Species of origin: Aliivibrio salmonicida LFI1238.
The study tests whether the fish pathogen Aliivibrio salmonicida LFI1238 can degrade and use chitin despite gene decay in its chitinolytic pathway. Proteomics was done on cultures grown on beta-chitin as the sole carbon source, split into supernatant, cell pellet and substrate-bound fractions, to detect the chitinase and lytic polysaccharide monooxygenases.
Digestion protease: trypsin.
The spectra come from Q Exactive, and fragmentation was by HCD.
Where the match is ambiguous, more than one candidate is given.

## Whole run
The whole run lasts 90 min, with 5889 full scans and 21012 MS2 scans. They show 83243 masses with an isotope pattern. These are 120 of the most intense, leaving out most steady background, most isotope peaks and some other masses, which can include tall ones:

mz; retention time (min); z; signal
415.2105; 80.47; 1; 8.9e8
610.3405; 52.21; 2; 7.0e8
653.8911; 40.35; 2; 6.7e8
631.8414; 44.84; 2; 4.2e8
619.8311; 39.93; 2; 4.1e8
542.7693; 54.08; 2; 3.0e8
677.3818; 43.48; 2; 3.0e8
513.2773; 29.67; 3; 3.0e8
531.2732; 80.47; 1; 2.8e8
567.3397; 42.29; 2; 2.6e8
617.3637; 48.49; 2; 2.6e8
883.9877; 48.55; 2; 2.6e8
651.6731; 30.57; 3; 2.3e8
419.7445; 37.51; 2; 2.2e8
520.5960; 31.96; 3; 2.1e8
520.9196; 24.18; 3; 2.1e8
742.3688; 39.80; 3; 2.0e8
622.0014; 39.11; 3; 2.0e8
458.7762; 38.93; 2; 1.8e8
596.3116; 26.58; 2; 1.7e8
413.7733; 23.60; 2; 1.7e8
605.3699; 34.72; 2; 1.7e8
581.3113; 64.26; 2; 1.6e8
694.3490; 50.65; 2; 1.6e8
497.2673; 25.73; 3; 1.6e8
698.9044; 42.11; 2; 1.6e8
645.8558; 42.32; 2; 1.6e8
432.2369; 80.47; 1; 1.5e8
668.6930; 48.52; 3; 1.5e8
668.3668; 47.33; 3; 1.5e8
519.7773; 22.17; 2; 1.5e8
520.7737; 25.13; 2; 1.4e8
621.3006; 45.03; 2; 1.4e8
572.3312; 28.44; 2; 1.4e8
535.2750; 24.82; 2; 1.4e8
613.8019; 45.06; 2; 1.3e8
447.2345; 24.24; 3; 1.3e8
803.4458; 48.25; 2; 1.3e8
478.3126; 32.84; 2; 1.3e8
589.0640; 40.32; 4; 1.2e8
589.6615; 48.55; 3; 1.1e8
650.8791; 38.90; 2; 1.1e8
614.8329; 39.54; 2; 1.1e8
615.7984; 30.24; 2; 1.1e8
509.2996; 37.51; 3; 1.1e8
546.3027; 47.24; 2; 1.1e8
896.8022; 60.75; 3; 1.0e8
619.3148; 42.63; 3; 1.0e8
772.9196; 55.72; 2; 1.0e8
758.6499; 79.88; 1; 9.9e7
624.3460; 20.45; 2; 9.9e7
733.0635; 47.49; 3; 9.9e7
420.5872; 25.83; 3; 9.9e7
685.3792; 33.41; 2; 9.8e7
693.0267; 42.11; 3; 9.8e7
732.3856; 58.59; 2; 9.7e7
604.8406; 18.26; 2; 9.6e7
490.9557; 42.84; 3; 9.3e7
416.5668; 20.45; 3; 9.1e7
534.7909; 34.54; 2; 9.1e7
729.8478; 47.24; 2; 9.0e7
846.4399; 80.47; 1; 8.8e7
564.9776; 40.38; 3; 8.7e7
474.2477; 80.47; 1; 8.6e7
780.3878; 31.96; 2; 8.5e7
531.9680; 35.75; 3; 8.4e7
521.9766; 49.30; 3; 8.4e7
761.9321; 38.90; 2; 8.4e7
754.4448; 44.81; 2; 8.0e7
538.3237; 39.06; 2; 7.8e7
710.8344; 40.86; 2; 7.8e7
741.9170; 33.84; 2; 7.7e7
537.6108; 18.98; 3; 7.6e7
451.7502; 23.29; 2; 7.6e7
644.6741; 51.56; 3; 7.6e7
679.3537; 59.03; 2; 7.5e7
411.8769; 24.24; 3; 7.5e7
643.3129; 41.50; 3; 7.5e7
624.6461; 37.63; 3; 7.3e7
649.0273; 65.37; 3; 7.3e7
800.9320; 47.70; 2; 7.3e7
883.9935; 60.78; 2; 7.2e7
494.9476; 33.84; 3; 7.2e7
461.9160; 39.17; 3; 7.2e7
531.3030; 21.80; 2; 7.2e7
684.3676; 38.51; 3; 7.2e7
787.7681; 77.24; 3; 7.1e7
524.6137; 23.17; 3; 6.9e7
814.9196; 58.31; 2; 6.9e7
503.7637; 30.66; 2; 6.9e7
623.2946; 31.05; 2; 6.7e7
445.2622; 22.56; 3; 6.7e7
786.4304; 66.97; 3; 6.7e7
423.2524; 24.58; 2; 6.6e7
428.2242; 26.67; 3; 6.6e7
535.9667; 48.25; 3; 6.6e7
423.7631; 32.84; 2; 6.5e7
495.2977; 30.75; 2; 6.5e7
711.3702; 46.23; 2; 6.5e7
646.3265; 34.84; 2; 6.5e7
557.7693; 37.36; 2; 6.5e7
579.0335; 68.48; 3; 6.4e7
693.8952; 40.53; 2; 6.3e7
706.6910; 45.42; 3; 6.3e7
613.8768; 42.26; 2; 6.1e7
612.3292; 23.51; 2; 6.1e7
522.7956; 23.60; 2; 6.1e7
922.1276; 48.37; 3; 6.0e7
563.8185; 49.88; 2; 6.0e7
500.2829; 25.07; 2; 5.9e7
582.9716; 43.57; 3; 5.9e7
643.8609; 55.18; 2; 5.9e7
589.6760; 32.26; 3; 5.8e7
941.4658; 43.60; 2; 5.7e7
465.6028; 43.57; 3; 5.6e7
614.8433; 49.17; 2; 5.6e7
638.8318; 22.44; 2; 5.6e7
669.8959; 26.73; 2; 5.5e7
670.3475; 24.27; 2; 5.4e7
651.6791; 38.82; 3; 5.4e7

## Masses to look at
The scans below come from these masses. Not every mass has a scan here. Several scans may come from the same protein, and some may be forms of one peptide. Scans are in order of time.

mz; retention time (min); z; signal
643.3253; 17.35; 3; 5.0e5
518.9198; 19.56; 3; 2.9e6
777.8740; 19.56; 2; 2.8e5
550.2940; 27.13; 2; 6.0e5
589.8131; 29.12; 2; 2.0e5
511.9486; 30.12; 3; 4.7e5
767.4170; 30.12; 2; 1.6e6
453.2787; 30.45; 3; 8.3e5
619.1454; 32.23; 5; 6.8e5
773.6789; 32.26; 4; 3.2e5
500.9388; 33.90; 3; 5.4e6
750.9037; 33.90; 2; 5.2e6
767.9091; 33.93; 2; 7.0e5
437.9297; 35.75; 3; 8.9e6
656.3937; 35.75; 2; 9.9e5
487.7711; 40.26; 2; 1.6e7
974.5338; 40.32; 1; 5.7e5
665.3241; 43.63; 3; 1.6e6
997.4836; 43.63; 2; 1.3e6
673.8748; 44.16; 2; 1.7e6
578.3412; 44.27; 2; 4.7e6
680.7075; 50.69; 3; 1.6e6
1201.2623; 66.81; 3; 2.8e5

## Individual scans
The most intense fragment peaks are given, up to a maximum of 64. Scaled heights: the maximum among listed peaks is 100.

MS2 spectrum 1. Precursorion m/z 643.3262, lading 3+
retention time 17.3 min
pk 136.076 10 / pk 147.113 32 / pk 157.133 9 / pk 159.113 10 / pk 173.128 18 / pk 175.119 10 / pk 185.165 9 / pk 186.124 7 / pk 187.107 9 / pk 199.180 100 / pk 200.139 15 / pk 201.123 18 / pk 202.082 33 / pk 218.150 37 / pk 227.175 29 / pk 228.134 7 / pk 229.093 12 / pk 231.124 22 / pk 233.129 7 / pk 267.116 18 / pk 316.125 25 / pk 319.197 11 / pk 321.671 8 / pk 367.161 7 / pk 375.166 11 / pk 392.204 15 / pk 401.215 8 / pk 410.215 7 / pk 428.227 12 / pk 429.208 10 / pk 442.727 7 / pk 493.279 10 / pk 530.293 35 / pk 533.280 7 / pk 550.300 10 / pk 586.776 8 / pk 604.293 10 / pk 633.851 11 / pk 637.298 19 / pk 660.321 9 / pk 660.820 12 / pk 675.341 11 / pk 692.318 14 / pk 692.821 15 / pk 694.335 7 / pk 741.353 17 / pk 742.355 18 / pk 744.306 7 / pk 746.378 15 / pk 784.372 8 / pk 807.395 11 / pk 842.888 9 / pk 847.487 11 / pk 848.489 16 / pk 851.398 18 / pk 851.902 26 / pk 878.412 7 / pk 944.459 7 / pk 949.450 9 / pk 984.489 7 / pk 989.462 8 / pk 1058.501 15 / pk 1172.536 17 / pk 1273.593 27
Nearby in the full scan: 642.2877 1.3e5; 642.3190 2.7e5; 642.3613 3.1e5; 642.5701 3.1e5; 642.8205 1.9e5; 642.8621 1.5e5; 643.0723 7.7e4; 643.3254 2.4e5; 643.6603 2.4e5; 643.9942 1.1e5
Suggested sequence: ILSNNITNGGHYNPNTAK, very strong, 99%
Protein: Exported protein (VSAL_II0383, B6ER07)
Labelled peaks: y1 +K = 147.113, y2 +A = 218.150, y3 +T = 319.197, y5 +PN = 530.293, y7 +YN = 807.395, y8 +H = 944.459, y10 +GG = 1058.501, y11 +N = 1172.536, y11 2+ = 586.776, y12 +T = 1273.593, y12 2+ = 637.298, y16 2+ = 851.398, b2 +IL = 227.175, y2-H2O = 200.139, y2-NH3 = 201.123, y14-NH3 2+ = 742.355, y16-NH3 2+ = 842.888, a2 = 199.180, int SN = 202.082, int NI = 228.134, int NN = 229.093, int SNN = 316.125, int YNP = 375.166, int LSNN = 429.208, imm. Y = 136.076, y16 2+ M+1 = 851.902

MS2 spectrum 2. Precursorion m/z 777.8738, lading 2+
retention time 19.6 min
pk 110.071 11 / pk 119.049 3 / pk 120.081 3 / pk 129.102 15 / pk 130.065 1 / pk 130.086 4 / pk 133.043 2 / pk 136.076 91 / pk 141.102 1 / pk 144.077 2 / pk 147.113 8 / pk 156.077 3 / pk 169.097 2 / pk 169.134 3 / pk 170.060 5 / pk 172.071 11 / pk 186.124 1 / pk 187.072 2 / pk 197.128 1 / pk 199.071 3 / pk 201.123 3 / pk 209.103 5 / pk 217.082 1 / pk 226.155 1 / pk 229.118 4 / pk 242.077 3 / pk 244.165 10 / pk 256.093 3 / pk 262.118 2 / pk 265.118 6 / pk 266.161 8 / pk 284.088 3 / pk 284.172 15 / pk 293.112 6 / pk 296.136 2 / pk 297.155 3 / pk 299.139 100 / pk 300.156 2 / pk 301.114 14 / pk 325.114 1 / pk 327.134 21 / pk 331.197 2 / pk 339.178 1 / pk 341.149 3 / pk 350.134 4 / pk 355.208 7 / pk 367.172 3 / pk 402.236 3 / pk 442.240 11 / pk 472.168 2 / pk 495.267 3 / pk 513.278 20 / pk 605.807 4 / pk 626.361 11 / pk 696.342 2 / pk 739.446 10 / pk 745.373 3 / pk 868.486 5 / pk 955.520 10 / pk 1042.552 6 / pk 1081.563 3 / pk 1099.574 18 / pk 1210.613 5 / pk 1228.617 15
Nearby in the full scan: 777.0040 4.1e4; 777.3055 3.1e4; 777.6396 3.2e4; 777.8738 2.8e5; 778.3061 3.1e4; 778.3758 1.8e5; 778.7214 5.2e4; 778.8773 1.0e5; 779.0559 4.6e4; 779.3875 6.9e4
Suggested sequence: YYEGSSELIASAHK, very strong, 99%
Protein: Exported protein (VSAL_II0383, B6ER07)
Labelled peaks: y1 +K = 147.113, y2 +H = 284.172, y3 +A = 355.208, y4 +S = 442.240, y5 +A = 513.278, y6 +I = 626.361, y7 +L = 739.446, y8 +E = 868.486, y9 +S = 955.520, y10 +S = 1042.552, y11 +G = 1099.574, y12 +E = 1228.617, y13 2+ +Y = 696.342, b2 +YY = 327.134, y1-H2O = 129.102, y1-NH3 = 130.086, y2-H2O = 266.161, y5-H2O = 495.267, y11-H2O = 1081.563, y12-H2O = 1210.613, y12-H2O 2+ = 605.807, a2 = 299.139, int EG = 187.072, int SE-H2O = 199.071, int AH = 209.103, int SE = 217.082, int YE-CO = 265.118, int YE = 293.112, int SAH = 296.136, int YEG = 350.134, int ASAH = 367.172, imm. H = 110.071, imm. Y = 136.076

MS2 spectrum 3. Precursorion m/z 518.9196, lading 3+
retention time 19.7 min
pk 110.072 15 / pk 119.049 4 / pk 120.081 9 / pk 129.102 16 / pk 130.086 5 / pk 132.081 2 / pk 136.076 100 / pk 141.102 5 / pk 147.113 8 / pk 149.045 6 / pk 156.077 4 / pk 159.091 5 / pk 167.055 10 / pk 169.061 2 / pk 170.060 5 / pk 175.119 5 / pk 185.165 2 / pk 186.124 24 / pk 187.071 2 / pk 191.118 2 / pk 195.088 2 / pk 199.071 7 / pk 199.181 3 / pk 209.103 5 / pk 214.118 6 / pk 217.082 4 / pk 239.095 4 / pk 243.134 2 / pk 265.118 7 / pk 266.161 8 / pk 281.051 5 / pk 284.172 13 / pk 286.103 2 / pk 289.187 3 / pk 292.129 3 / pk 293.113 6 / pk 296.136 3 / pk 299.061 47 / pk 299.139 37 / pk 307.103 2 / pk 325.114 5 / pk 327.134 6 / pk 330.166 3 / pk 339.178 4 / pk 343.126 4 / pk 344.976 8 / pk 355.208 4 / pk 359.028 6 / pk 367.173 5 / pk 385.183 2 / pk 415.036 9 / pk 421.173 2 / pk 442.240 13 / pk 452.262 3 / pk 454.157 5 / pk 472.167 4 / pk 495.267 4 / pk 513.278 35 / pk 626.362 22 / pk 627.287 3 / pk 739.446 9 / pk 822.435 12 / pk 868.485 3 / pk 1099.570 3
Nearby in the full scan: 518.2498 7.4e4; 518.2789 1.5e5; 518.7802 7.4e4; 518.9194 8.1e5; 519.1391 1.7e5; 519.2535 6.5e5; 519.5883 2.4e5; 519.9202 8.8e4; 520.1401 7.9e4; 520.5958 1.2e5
The same neutral mass as scan 2, in a different charge state and at about the same time. The peaks in common include scan 2's y2, y3, y4, y5, y6, y7, y8 and y11.
Suggested sequence: YYEGSSELIASAHK, very strong, 99%
Protein: Exported protein (VSAL_II0383, B6ER07)
Labelled peaks: y1 +K = 147.113, y2 +H = 284.172, y3 +A = 355.208, y4 +S = 442.240, y5 +A = 513.278, y6 +I = 626.362, y7 +L = 739.446, y8 +E = 868.485, y11 +GSS = 1099.570, b2 +YY = 327.134, y1-H2O = 129.102, y1-NH3 = 130.086, y2-H2O = 266.161, y5-H2O = 495.267, a2 = 299.139, int EG-H2O = 169.061, int EG = 187.071, int SE-H2O = 199.071, int AH = 209.103, int SE = 217.082, int EL = 243.134, int YE-CO = 265.118, int YE = 293.113, int SAH = 296.136, int SEL = 330.166, int ASAH = 367.173, imm. H = 110.072, imm. Y = 136.076

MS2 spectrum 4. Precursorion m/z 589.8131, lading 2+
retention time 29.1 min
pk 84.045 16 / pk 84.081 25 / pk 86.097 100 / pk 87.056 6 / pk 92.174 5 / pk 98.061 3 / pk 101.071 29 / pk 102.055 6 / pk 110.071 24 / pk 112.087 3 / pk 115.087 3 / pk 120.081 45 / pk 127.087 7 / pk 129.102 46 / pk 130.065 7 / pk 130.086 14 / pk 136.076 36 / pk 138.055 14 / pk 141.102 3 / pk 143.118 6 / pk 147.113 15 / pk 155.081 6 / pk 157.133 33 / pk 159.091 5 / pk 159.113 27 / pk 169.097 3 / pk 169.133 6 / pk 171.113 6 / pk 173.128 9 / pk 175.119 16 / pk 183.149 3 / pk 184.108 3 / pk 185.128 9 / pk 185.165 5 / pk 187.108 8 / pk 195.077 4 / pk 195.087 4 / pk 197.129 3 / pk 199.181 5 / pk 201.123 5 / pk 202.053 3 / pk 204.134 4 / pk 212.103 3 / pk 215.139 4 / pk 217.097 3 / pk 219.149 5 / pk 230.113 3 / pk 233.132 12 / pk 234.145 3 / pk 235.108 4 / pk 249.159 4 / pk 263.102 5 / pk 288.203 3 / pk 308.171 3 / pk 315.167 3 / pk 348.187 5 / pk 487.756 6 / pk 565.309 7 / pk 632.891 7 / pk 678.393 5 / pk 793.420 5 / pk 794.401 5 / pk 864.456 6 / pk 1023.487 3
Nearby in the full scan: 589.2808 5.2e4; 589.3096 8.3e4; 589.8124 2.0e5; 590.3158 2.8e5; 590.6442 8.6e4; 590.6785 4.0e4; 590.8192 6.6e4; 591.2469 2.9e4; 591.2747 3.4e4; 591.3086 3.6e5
Suggested sequence: SVQADLNYLR, very strong, 99%
Protein: Cobyric acid synthase (cobQ, B6ES52)
Labelled peaks: y1 +R = 175.119, y2 +L = 288.203, y4 +NY = 565.309, y5 +L = 678.393, y6 +D = 793.420, y7 +A = 864.456, b2 +SV = 187.108, b3 +Q = 315.167, y8-H2O 2+ = 487.756, b2-H2O = 169.097, a2 = 159.113, imm. Q-NH3 = 84.045, imm. L/I = 86.097, imm. N = 87.056, imm. Q = 101.071, imm. R-NH3 = 112.087, imm. Y = 136.076

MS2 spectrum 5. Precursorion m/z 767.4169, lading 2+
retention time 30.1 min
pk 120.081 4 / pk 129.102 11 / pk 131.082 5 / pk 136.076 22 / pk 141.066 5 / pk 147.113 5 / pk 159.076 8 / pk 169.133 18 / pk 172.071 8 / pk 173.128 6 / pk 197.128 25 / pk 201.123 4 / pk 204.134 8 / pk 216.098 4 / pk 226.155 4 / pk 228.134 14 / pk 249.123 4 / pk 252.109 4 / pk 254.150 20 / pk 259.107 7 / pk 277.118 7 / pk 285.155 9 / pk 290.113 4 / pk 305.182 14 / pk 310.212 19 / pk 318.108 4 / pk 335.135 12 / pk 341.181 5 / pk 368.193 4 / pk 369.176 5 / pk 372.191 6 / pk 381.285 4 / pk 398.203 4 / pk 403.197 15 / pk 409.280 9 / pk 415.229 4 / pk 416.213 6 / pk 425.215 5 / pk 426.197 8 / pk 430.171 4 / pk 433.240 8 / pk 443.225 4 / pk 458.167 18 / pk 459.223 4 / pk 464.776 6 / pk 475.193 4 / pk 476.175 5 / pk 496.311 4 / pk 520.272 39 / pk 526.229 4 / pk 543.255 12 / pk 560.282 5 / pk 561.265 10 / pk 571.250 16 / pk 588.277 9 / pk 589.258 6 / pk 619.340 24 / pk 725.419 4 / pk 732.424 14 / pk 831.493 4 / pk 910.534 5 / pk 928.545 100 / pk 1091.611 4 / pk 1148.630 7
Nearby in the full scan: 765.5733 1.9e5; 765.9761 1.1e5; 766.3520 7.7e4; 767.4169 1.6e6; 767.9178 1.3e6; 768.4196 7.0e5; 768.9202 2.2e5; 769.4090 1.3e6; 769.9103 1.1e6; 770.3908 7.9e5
Suggested sequence: GTLNGYPVIVSQTGK, very strong, 99%
Protein: Exported protein (VSAL_II0383, B6ER07)
Labelled peaks: y1 +K = 147.113, y2 +G = 204.134, y3 +T = 305.182, y4 +Q = 433.240, y5 +S = 520.272, y6 +V = 619.340, y7 +I = 732.424, y8 +V = 831.493, y9 +P = 928.545, y9 2+ = 464.776, y10 +Y = 1091.611, y11 +G = 1148.630, b2 +GT = 159.076, b5 +LNG = 443.225, y1-H2O = 129.102, y4-H2O = 415.229, y4-NH3 = 416.213, y9-H2O = 910.534, b2-H2O = 141.066, b3-H2O = 254.150, b4-H2O = 368.193, b4-NH3 = 369.176, b5-H2O = 425.215, b5-NH3 = 426.197, b6-H2O = 588.277, b6-NH3 = 589.258, a2 = 131.082, int PV-CO = 169.133, int NG = 172.071, int PV = 197.128, int SQ = 216.098, int LN = 228.134, int LNG = 285.155, int PVI = 310.212, int NGY = 335.135, int PVIV = 409.280, int PVIVS = 496.311, imm. Y = 136.076

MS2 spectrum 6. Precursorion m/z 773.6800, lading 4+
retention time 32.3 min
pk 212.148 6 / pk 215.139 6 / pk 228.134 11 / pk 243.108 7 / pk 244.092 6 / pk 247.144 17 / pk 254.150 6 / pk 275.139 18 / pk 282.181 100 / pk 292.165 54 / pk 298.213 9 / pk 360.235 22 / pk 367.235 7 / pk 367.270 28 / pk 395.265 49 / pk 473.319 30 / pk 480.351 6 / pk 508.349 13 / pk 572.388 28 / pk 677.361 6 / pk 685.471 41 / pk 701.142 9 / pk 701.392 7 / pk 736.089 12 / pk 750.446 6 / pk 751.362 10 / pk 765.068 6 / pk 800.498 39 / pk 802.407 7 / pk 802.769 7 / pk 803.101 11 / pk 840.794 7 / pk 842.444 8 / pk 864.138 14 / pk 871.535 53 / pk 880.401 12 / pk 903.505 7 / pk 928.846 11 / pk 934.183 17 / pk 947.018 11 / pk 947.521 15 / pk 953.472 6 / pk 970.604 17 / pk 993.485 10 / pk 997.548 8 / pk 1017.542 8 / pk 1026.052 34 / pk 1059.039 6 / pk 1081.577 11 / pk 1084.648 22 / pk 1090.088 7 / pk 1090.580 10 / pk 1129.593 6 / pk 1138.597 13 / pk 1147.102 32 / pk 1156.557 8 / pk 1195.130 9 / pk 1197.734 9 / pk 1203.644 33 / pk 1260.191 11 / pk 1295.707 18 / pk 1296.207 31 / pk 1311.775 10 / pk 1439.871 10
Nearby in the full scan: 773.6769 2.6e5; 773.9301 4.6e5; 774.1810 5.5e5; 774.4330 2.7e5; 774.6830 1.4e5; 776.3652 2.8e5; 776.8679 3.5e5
Suggested sequence: YKPIAIINQGTSGGHDKNLNVADIVLGKR, very strong, 99%
Protein: Exported protein (VSAL_II0383, B6ER07)
Labelled peaks: y3 +GKR = 360.235, y4 +L = 473.319, y5 +V = 572.388, y6 +I = 685.471, y7 +D = 800.498, y8 +A = 871.535, y9 +V = 970.604, y10 +N = 1084.648, y11 +L = 1197.734, y12 +N = 1311.775, y13 +K = 1439.871, y17 2+ = 903.505, y18 2+ +S = 947.018, y19 2+ +T = 997.548, y20 2+ +G = 1026.052, y21 2+ +Q = 1090.088, y22 2+ +N = 1147.102, y22 3+ = 765.068, y23 2+ +I = 1203.644, y23 3+ = 802.769, y24 2+ +I = 1260.191, y25 2+ +A = 1295.707, y25 3+ = 864.138, y27 3+ +PI = 934.183, b2 +YK = 292.165, y20-NH3 2+ = 1017.542, y21-NH3 2+ = 1081.577, y22-NH3 2+ = 1138.597, b2-NH3 = 275.139, int IN = 228.134, int NQ = 243.108, int PIA = 282.181, int IAI = 298.213, int PIAI = 395.265, int PIAII = 508.349, y23 3+ M+1 = 803.101, y18 2+ M+1 = 947.521, y25 2+ M+1 = 1296.207
Probable co-eluting peptide: GEGM[Oxidation]YLEGFAEAEK, 2+, precursor 773.84. Ions: b3 = 244.092, y7 = 751.362, y8 = 880.401, y9 = 993.485, y10 = 1156.557

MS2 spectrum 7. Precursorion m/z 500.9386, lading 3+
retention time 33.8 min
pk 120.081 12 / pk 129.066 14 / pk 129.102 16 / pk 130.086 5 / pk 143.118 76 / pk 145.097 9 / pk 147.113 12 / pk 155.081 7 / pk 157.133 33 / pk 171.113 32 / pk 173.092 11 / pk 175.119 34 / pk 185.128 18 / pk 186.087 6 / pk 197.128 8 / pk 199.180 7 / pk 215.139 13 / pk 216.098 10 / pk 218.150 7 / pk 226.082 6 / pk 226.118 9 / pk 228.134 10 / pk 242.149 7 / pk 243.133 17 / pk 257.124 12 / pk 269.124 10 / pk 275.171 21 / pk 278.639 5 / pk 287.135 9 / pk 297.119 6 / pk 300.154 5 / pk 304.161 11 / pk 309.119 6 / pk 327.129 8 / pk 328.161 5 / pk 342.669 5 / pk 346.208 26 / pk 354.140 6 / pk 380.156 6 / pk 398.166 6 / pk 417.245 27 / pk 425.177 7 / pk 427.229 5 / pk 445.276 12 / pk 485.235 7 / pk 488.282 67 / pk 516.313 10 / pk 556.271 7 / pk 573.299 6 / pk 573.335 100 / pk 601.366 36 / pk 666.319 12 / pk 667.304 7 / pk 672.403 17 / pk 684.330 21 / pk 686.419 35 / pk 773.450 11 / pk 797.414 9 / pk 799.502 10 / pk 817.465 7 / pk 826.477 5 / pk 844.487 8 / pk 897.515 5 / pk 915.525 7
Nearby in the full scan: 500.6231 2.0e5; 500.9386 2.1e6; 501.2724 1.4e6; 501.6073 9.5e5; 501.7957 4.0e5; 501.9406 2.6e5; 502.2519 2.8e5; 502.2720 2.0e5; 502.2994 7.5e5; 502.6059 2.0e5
Suggested sequence: GLENTAAATAIAIER, very strong, 99%
Protein: Exported protein (VSAL_II0383, B6ER07)
Labelled peaks: y1 +R = 175.119, y2 +E = 304.161, y3 +I = 417.245, y4 +A = 488.282, y5 +I = 601.366, y6 +A = 672.403, y7 +T = 773.450, y8 +A = 844.487, y9 +A = 915.525, b2 +GL = 171.113, b3 +E = 300.154, y2-NH3 = 287.135, y8-H2O = 826.477, y9-H2O = 897.515, a2 = 143.118

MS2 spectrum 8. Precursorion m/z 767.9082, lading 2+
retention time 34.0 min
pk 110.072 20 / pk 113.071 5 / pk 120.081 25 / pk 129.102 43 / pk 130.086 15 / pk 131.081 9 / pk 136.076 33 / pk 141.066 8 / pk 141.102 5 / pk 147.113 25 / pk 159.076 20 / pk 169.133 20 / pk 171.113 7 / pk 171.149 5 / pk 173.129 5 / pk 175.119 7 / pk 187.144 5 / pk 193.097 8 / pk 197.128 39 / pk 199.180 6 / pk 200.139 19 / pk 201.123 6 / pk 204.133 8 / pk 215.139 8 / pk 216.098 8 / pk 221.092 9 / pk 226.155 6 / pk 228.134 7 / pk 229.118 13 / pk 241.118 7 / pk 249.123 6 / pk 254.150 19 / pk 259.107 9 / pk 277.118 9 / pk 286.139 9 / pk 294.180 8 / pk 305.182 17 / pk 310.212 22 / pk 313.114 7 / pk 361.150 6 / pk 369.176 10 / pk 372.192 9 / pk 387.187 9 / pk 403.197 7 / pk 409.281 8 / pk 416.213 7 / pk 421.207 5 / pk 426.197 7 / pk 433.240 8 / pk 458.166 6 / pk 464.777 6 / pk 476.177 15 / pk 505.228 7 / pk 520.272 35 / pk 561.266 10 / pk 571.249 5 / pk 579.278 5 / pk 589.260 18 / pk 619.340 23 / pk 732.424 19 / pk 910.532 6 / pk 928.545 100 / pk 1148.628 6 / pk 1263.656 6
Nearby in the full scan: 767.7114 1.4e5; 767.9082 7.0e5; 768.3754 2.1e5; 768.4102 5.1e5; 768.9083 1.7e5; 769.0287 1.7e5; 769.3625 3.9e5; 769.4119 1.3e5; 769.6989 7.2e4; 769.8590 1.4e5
Against scan 5, this peptide measures about 0.98 Da heavier. Recurring here: scan 5's y3, y4, y5, y6, y7, y9, y9 2+ and y11.
Suggested sequence: GTLN[Deamidated]GYPVIVSQTGK, very strong, 99%
Protein: Exported protein (VSAL_II0383, B6ER07)
Labelled peaks: y1 +K = 147.113, y2 +G = 204.133, y3 +T = 305.182, y4 +Q = 433.240, y5 +S = 520.272, y6 +V = 619.340, y7 +I = 732.424, y9 +PV = 928.545, y9 2+ = 464.777, y11 +GY = 1148.628, y12 +N[Deamidated] = 1263.656, b2 +GT = 159.076, b4 +LN[Deamidated] = 387.187, y1-H2O = 129.102, y1-NH3 = 130.086, y4-NH3 = 416.213, y9-H2O = 910.532, b2-H2O = 141.066, b3-H2O = 254.150, b4-H2O = 369.176, b5-H2O = 426.197, b6-H2O = 589.260, a2 = 131.081, int PV-CO = 169.133, int TL-CO = 187.144, int GY-CO = 193.097, int PV = 197.128, int LN[Deamidated]-CO = 201.123, int TL = 215.139, int SQ = 216.098, int GY = 221.092, int LN[Deamidated] = 229.118, int LN[Deamidated]G = 286.139, int PVI = 310.212, int PVIV = 409.281, imm. Y = 136.076

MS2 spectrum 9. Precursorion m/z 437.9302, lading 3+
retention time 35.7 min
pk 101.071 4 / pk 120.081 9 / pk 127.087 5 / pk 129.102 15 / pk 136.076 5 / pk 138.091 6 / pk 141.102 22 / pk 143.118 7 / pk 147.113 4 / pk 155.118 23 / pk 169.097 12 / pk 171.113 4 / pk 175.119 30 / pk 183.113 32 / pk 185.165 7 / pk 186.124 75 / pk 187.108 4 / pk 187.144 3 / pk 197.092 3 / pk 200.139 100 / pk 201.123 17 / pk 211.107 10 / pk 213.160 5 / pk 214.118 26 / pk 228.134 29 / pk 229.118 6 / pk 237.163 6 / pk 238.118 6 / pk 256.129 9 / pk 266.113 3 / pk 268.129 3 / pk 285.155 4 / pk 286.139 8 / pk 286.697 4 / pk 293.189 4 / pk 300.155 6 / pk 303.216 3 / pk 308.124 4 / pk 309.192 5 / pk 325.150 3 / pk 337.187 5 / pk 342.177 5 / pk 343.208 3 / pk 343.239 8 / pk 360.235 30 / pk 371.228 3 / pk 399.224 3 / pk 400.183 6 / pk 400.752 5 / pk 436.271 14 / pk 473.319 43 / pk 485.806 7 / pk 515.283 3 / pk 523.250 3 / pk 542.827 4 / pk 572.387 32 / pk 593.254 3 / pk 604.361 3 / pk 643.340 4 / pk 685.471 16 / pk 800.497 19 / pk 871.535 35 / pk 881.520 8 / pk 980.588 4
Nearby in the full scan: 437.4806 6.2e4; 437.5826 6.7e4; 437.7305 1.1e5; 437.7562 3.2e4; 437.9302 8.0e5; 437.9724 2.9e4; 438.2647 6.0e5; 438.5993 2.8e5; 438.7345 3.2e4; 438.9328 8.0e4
Against scan 6, the neutral mass is about 1779.92 Da lighter. Shared peaks include that scan's y3, y4, y5, y6, y7 and y8.
Suggested sequence: NLNVADIVLGKR, very strong, 99%
Protein: Exported protein (VSAL_II0383, B6ER07)
Labelled peaks: y1 +R = 175.119, y2 +K = 303.216, y3 +G = 360.235, y4 +L = 473.319, y4 2+ = 237.163, y5 +V = 572.387, y5 2+ = 286.697, y6 +I = 685.471, y6 2+ = 343.239, y7 +D = 800.497, y7 2+ = 400.752, y8 +A = 871.535, y8 2+ = 436.271, y9 2+ +V = 485.806, y10 2+ +N = 542.827, b2 +NL = 228.134, b3 +N = 342.177, y3-NH3 = 343.208, b2-NH3 = 211.107, b3-NH3 = 325.150, a2 = 200.139, int VA-CO = 143.118, int VA = 171.113, int IV-CO = 185.165, int GK = 186.124, int DI-CO = 201.123, int IV = 213.160, int NV = 214.118, int DI = 229.118, int NVA = 285.155, int VAD = 286.139, int ADI = 300.155, int VADI = 399.224, int NVAD = 400.183

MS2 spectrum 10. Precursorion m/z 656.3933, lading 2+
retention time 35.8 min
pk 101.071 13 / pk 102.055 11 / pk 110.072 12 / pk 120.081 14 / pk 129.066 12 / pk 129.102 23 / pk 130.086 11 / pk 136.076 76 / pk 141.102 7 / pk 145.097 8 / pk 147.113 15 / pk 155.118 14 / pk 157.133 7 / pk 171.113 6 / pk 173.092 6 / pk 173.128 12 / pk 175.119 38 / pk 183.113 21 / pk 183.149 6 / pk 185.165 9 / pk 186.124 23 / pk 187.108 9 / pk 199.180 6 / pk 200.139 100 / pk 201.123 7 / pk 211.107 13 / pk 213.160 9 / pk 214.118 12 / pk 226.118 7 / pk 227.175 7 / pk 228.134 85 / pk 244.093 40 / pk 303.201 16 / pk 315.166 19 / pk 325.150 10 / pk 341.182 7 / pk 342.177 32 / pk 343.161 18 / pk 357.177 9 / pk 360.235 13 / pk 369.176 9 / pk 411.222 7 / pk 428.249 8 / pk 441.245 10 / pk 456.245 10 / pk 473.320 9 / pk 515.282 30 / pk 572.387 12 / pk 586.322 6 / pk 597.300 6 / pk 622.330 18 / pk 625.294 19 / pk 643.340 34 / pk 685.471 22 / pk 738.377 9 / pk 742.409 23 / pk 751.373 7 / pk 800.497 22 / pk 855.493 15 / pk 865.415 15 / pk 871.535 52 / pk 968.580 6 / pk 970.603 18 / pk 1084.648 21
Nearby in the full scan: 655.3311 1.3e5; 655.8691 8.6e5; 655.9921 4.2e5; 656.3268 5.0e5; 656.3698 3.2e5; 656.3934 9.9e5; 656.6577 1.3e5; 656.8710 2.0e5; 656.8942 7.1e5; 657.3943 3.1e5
The same neutral mass as scan 9, at another charge and at about the same time. The peaks in common include scan 9's b3, y1, y3, y4, y5, y6, y7 and y8.
Suggested sequence: NLNVADIVLGKR, very strong, 99%
Protein: Exported protein (VSAL_II0383, B6ER07)
Labelled peaks: y1 +R = 175.119, y3 +GK = 360.235, y4 +L = 473.320, y5 +V = 572.387, y6 +I = 685.471, y7 +D = 800.497, y8 +A = 871.535, y9 +V = 970.603, y10 +N = 1084.648, b2 +NL = 228.134, b3 +N = 342.177, b4 +V = 441.245, b2-NH3 = 211.107, b3-NH3 = 325.150, a2 = 200.139
Probable co-eluting peptide: GADVLLVGAPDGVK, 2+, precursor 655.87. Ions: b2 = 129.066, y1 = 147.113, b3 = 244.093, y3 = 303.201, b4 = 343.161, b5 = 456.245, y5 = 515.282, y6 = 586.322, y7 = 643.340, y8 = 742.409, y9 = 855.493, y10 = 968.580

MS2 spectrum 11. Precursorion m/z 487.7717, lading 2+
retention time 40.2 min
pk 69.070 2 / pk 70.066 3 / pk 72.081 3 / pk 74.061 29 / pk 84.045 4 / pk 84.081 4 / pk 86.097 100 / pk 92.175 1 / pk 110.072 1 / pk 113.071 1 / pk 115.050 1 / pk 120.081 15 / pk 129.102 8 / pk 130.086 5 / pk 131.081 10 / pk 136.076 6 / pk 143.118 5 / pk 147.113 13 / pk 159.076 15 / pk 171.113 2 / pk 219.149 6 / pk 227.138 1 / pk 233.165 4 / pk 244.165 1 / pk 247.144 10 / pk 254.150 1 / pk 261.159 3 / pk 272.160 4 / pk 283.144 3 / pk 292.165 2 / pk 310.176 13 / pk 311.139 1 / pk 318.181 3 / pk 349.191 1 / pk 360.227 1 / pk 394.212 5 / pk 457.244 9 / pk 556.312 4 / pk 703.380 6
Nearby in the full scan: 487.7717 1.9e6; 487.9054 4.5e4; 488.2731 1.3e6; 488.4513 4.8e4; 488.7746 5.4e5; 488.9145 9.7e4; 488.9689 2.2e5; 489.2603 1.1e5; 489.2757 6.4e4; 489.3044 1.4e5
Suggested sequence: TGIFVFYK, very strong, 99%
Protein: Exported protein (VSAL_II0383, B6ER07)
Labelled peaks: y1 +K = 147.113, y2 +Y = 310.176, y3 +F = 457.244, y4 +V = 556.312, y5 +F = 703.380, b2 +TG = 159.076, b3 +I = 272.160, y1-H2O = 129.102, y1-NH3 = 130.086, y2-H2O = 292.165, b3-H2O = 254.150, a1 = 74.061, a2 = 131.081, a3 = 244.165, int GI-CO = 143.118, int GI = 171.113, int FV-CO = 219.149, int IF-CO = 233.165, int FV = 247.144, int IF = 261.159, int FY-CO = 283.144, int FY = 311.139, int GIF = 318.181, int IFV = 360.227, int FVF = 394.212, imm. V = 72.081, imm. K-NH3 = 84.081, imm. L/I = 86.097, imm. F = 120.081, imm. Y = 136.076

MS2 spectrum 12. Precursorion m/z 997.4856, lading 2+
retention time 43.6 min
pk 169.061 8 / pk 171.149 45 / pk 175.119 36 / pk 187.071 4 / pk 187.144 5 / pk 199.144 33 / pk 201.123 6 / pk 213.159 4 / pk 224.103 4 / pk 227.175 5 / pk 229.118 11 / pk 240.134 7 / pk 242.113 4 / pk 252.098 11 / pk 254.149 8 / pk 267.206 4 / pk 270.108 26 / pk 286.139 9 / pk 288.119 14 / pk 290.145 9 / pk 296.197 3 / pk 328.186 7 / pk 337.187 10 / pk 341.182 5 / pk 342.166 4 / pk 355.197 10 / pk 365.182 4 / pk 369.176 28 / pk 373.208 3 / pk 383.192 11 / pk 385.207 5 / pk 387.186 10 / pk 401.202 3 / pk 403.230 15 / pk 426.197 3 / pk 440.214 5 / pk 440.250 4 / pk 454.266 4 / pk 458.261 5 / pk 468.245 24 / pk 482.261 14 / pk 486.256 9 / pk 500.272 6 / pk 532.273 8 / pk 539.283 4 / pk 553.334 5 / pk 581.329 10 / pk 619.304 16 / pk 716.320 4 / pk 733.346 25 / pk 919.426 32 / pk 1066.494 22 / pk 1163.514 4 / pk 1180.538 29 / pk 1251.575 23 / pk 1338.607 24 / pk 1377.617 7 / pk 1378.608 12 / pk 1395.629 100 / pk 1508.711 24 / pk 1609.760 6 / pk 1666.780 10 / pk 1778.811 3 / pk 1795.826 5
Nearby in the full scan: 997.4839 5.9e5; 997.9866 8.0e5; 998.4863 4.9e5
Suggested sequence: VVEGTIGSANFWNSELDR, very strong, 99%
Protein: Exported protein (VSAL_II0383, B6ER07)
Labelled peaks: y1 +R = 175.119, y2 +D = 290.145, y3 +L = 403.230, y4 +E = 532.273, y5 +S = 619.304, y6 +N = 733.346, y7 +W = 919.426, y8 +F = 1066.494, y9 +N = 1180.538, y10 +A = 1251.575, y11 +S = 1338.607, y12 +G = 1395.629, y13 +I = 1508.711, y14 +T = 1609.760, y15 +G = 1666.780, y16 +E = 1795.826, b2 +VV = 199.144, b3 +E = 328.186, b4 +G = 385.207, b5 +T = 486.256, y6-NH3 = 716.320, y9-NH3 = 1163.514, y12-H2O = 1377.617, y12-NH3 = 1378.608, y16-NH3 = 1778.811, b5-H2O = 468.245, b6-H2O = 581.329, a2 = 171.149, a5 = 458.261, int EG-H2O = 169.061, int EG = 187.071, int VE-CO = 201.123, int VE = 229.118, int EGT-H2O = 270.108, int VEG = 286.139, int EGT = 288.119, int VEGT = 387.186, int EGTI = 401.202

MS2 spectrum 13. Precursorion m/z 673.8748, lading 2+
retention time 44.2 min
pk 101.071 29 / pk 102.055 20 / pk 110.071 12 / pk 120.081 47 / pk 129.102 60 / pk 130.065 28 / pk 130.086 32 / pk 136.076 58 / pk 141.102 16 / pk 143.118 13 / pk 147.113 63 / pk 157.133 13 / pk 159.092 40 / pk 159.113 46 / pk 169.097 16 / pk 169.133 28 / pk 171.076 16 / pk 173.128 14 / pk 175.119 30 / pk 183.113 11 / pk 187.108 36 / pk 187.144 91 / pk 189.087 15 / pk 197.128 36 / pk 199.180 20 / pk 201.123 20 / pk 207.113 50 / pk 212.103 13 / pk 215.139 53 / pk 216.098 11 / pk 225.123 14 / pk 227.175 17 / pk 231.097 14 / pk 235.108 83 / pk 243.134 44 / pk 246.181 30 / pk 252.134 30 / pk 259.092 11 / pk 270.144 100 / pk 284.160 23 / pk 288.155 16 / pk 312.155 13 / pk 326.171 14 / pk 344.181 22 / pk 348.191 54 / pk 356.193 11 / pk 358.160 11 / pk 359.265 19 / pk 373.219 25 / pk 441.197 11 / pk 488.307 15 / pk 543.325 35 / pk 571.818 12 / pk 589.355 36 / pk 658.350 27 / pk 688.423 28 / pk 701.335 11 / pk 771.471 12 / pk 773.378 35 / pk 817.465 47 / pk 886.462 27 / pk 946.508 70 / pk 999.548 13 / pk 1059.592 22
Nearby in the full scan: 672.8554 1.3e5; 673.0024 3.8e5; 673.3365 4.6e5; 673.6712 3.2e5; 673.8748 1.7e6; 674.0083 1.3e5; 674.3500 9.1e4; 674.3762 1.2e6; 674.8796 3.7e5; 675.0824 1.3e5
Suggested sequence: VSTLEEVTELVK, very strong, 99%
Protein: Uncharacterized protein (VSAL_I1593, B6ELW0)
Labelled peaks: y1 +K = 147.113, y2 +V = 246.181, y3 +L = 359.265, y4 +E = 488.307, y5 +T = 589.355, y6 +V = 688.423, y7 +E = 817.465, y8 +E = 946.508, y9 +L = 1059.592, b2 +VS = 187.108, b3 +T = 288.155, y1-H2O = 129.102, y1-NH3 = 130.086, y10-H2O 2+ = 571.818, b2-H2O = 169.097, b3-H2O = 270.144, a2 = 159.113, int TLE-H2O = 326.171, int TLE = 344.181, int EEV = 358.160, imm. E = 102.055

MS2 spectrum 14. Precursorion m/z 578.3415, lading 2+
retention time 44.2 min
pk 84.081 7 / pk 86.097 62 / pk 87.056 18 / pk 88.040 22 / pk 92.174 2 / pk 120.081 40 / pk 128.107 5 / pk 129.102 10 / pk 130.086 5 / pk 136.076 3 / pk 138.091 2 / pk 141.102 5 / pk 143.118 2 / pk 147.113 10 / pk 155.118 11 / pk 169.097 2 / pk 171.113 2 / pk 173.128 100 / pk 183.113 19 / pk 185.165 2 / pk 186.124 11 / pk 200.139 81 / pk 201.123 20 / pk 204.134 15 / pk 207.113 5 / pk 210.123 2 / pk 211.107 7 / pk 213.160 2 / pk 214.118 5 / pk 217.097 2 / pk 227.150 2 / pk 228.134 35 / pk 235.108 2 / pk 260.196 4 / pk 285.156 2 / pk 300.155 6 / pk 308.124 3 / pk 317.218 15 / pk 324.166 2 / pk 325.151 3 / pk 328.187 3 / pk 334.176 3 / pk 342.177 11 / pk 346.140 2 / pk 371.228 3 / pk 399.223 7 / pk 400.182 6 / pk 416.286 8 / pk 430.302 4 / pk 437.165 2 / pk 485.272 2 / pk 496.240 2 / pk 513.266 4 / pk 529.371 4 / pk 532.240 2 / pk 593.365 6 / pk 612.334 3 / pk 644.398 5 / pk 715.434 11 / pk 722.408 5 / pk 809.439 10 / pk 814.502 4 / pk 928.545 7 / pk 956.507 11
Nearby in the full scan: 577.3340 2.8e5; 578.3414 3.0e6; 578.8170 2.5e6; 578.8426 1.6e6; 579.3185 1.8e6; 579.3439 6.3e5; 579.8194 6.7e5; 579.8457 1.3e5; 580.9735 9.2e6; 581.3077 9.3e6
Against scan 9, the neutral mass is about 156.10 Da lighter. The peaks in common include scan 9's b2 and b3. Shifted by that mass: scan 9's y2 to 147.113 (y1 here), y3 to 204.134 (y2 here), y4 to 317.218 (y3 here), y5 to 416.286 (y4 here), y6 to 529.371 (y5 here).
Suggested sequence: NLNVADIVLGK, very strong, 99%
Protein: Exported protein (VSAL_II0383, B6ER07)
Labelled peaks: y1 +K = 147.113, y2 +G = 204.134, y3 +L = 317.218, y4 +V = 416.286, y5 +I = 529.371, y6 +D = 644.398, y7 +A = 715.434, y8 +V = 814.502, y9 +N = 928.545, b2 +NL = 228.134, b3 +N = 342.177, y1-H2O = 129.102, y1-NH3 = 130.086, y2-H2O = 186.124, b2-H2O = 210.123, b2-NH3 = 211.107, b3-H2O = 324.166, b3-NH3 = 325.151, a1 = 87.056, a2 = 200.139, int VA-CO = 143.118, int VA = 171.113, int IV-CO = 185.165, int IV = 213.160, int NV = 214.118, int NVA = 285.156, int ADI = 300.155, int DIV = 328.187, int VADI = 399.223, int NVAD = 400.182, imm. K-NH3 = 84.081, imm. L/I = 86.097, imm. D = 88.040
Probable co-eluting peptide: SIFSEYGLLK, 2+, precursor 578.82. Ions: b2 = 201.123, y2 = 260.196, y4 = 430.302, y5 = 593.365, y6 = 722.408, y7 = 809.439, y8 = 956.507

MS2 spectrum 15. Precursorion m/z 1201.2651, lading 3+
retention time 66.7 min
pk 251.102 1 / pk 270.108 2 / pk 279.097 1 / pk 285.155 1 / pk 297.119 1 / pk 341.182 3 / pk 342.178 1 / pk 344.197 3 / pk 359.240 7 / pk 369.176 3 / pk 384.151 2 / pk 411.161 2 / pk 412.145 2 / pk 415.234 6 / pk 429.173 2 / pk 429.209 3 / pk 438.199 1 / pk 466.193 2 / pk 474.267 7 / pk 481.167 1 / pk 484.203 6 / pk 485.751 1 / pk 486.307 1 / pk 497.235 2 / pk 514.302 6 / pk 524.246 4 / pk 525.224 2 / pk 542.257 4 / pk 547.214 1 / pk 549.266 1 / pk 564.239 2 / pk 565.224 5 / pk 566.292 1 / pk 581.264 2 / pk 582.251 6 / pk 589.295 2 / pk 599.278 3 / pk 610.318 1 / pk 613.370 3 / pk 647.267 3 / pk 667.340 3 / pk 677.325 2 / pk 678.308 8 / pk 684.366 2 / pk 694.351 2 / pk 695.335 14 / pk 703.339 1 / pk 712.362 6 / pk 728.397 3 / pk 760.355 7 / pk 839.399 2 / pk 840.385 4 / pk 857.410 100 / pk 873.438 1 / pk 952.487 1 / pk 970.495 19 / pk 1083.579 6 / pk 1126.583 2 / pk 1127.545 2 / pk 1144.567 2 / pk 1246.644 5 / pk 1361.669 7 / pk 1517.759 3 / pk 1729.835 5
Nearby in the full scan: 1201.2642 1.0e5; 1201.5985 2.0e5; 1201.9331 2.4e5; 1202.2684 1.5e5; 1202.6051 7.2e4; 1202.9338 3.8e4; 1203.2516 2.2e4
Suggested sequence: none found

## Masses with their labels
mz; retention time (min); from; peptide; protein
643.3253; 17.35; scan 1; ILSNNITNGGHYNPNTAK; Exported protein (B6ER07)
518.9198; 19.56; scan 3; YYEGSSELIASAHK; Exported protein (B6ER07)
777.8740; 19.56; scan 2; YYEGSSELIASAHK; Exported protein (B6ER07)
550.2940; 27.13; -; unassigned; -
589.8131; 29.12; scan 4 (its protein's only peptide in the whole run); SVQADLNYLR; cobQ (rests on one peptide)
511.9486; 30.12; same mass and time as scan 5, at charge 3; GTLNGYPVIVSQTGK; Exported protein (B6ER07)
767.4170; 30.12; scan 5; GTLNGYPVIVSQTGK; Exported protein (B6ER07)
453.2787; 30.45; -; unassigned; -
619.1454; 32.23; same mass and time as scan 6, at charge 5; YKPIAIINQGTSGGHDKNLNVADIVLGKR; Exported protein (B6ER07)
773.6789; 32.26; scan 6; YKPIAIINQGTSGGHDKNLNVADIVLGKR; Exported protein (B6ER07)
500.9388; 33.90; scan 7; GLENTAAATAIAIER; Exported protein (B6ER07)
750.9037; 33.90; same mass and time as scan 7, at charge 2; GLENTAAATAIAIER; Exported protein (B6ER07)
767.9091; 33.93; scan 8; GTLN[Deamidated]GYPVIVSQTGK; Exported protein (B6ER07)
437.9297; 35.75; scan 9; NLNVADIVLGKR; Exported protein (B6ER07)
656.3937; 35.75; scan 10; NLNVADIVLGKR; Exported protein (B6ER07)
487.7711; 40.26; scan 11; TGIFVFYK; Exported protein (B6ER07)
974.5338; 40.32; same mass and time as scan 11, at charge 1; TGIFVFYK; Exported protein (B6ER07)
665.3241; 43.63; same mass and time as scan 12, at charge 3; VVEGTIGSANFWNSELDR; Exported protein (B6ER07)
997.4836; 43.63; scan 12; VVEGTIGSANFWNSELDR; Exported protein (B6ER07)
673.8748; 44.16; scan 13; VSTLEEVTELVK; Uncharacterized protein (B6ELW0)
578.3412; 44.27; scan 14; NLNVADIVLGK; Exported protein (B6ER07)
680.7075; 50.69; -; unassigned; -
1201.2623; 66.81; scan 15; unassigned; -

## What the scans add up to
- Scans 1, 2, 3, 5, 6, 7, 8, 9, 10, 11, 12 and 14: 9 peptides of Exported protein (VSAL_II0383, B6ER07). These scans cover residues 65-131, 176-189, 197-214 and 250-267 of its 286 residues.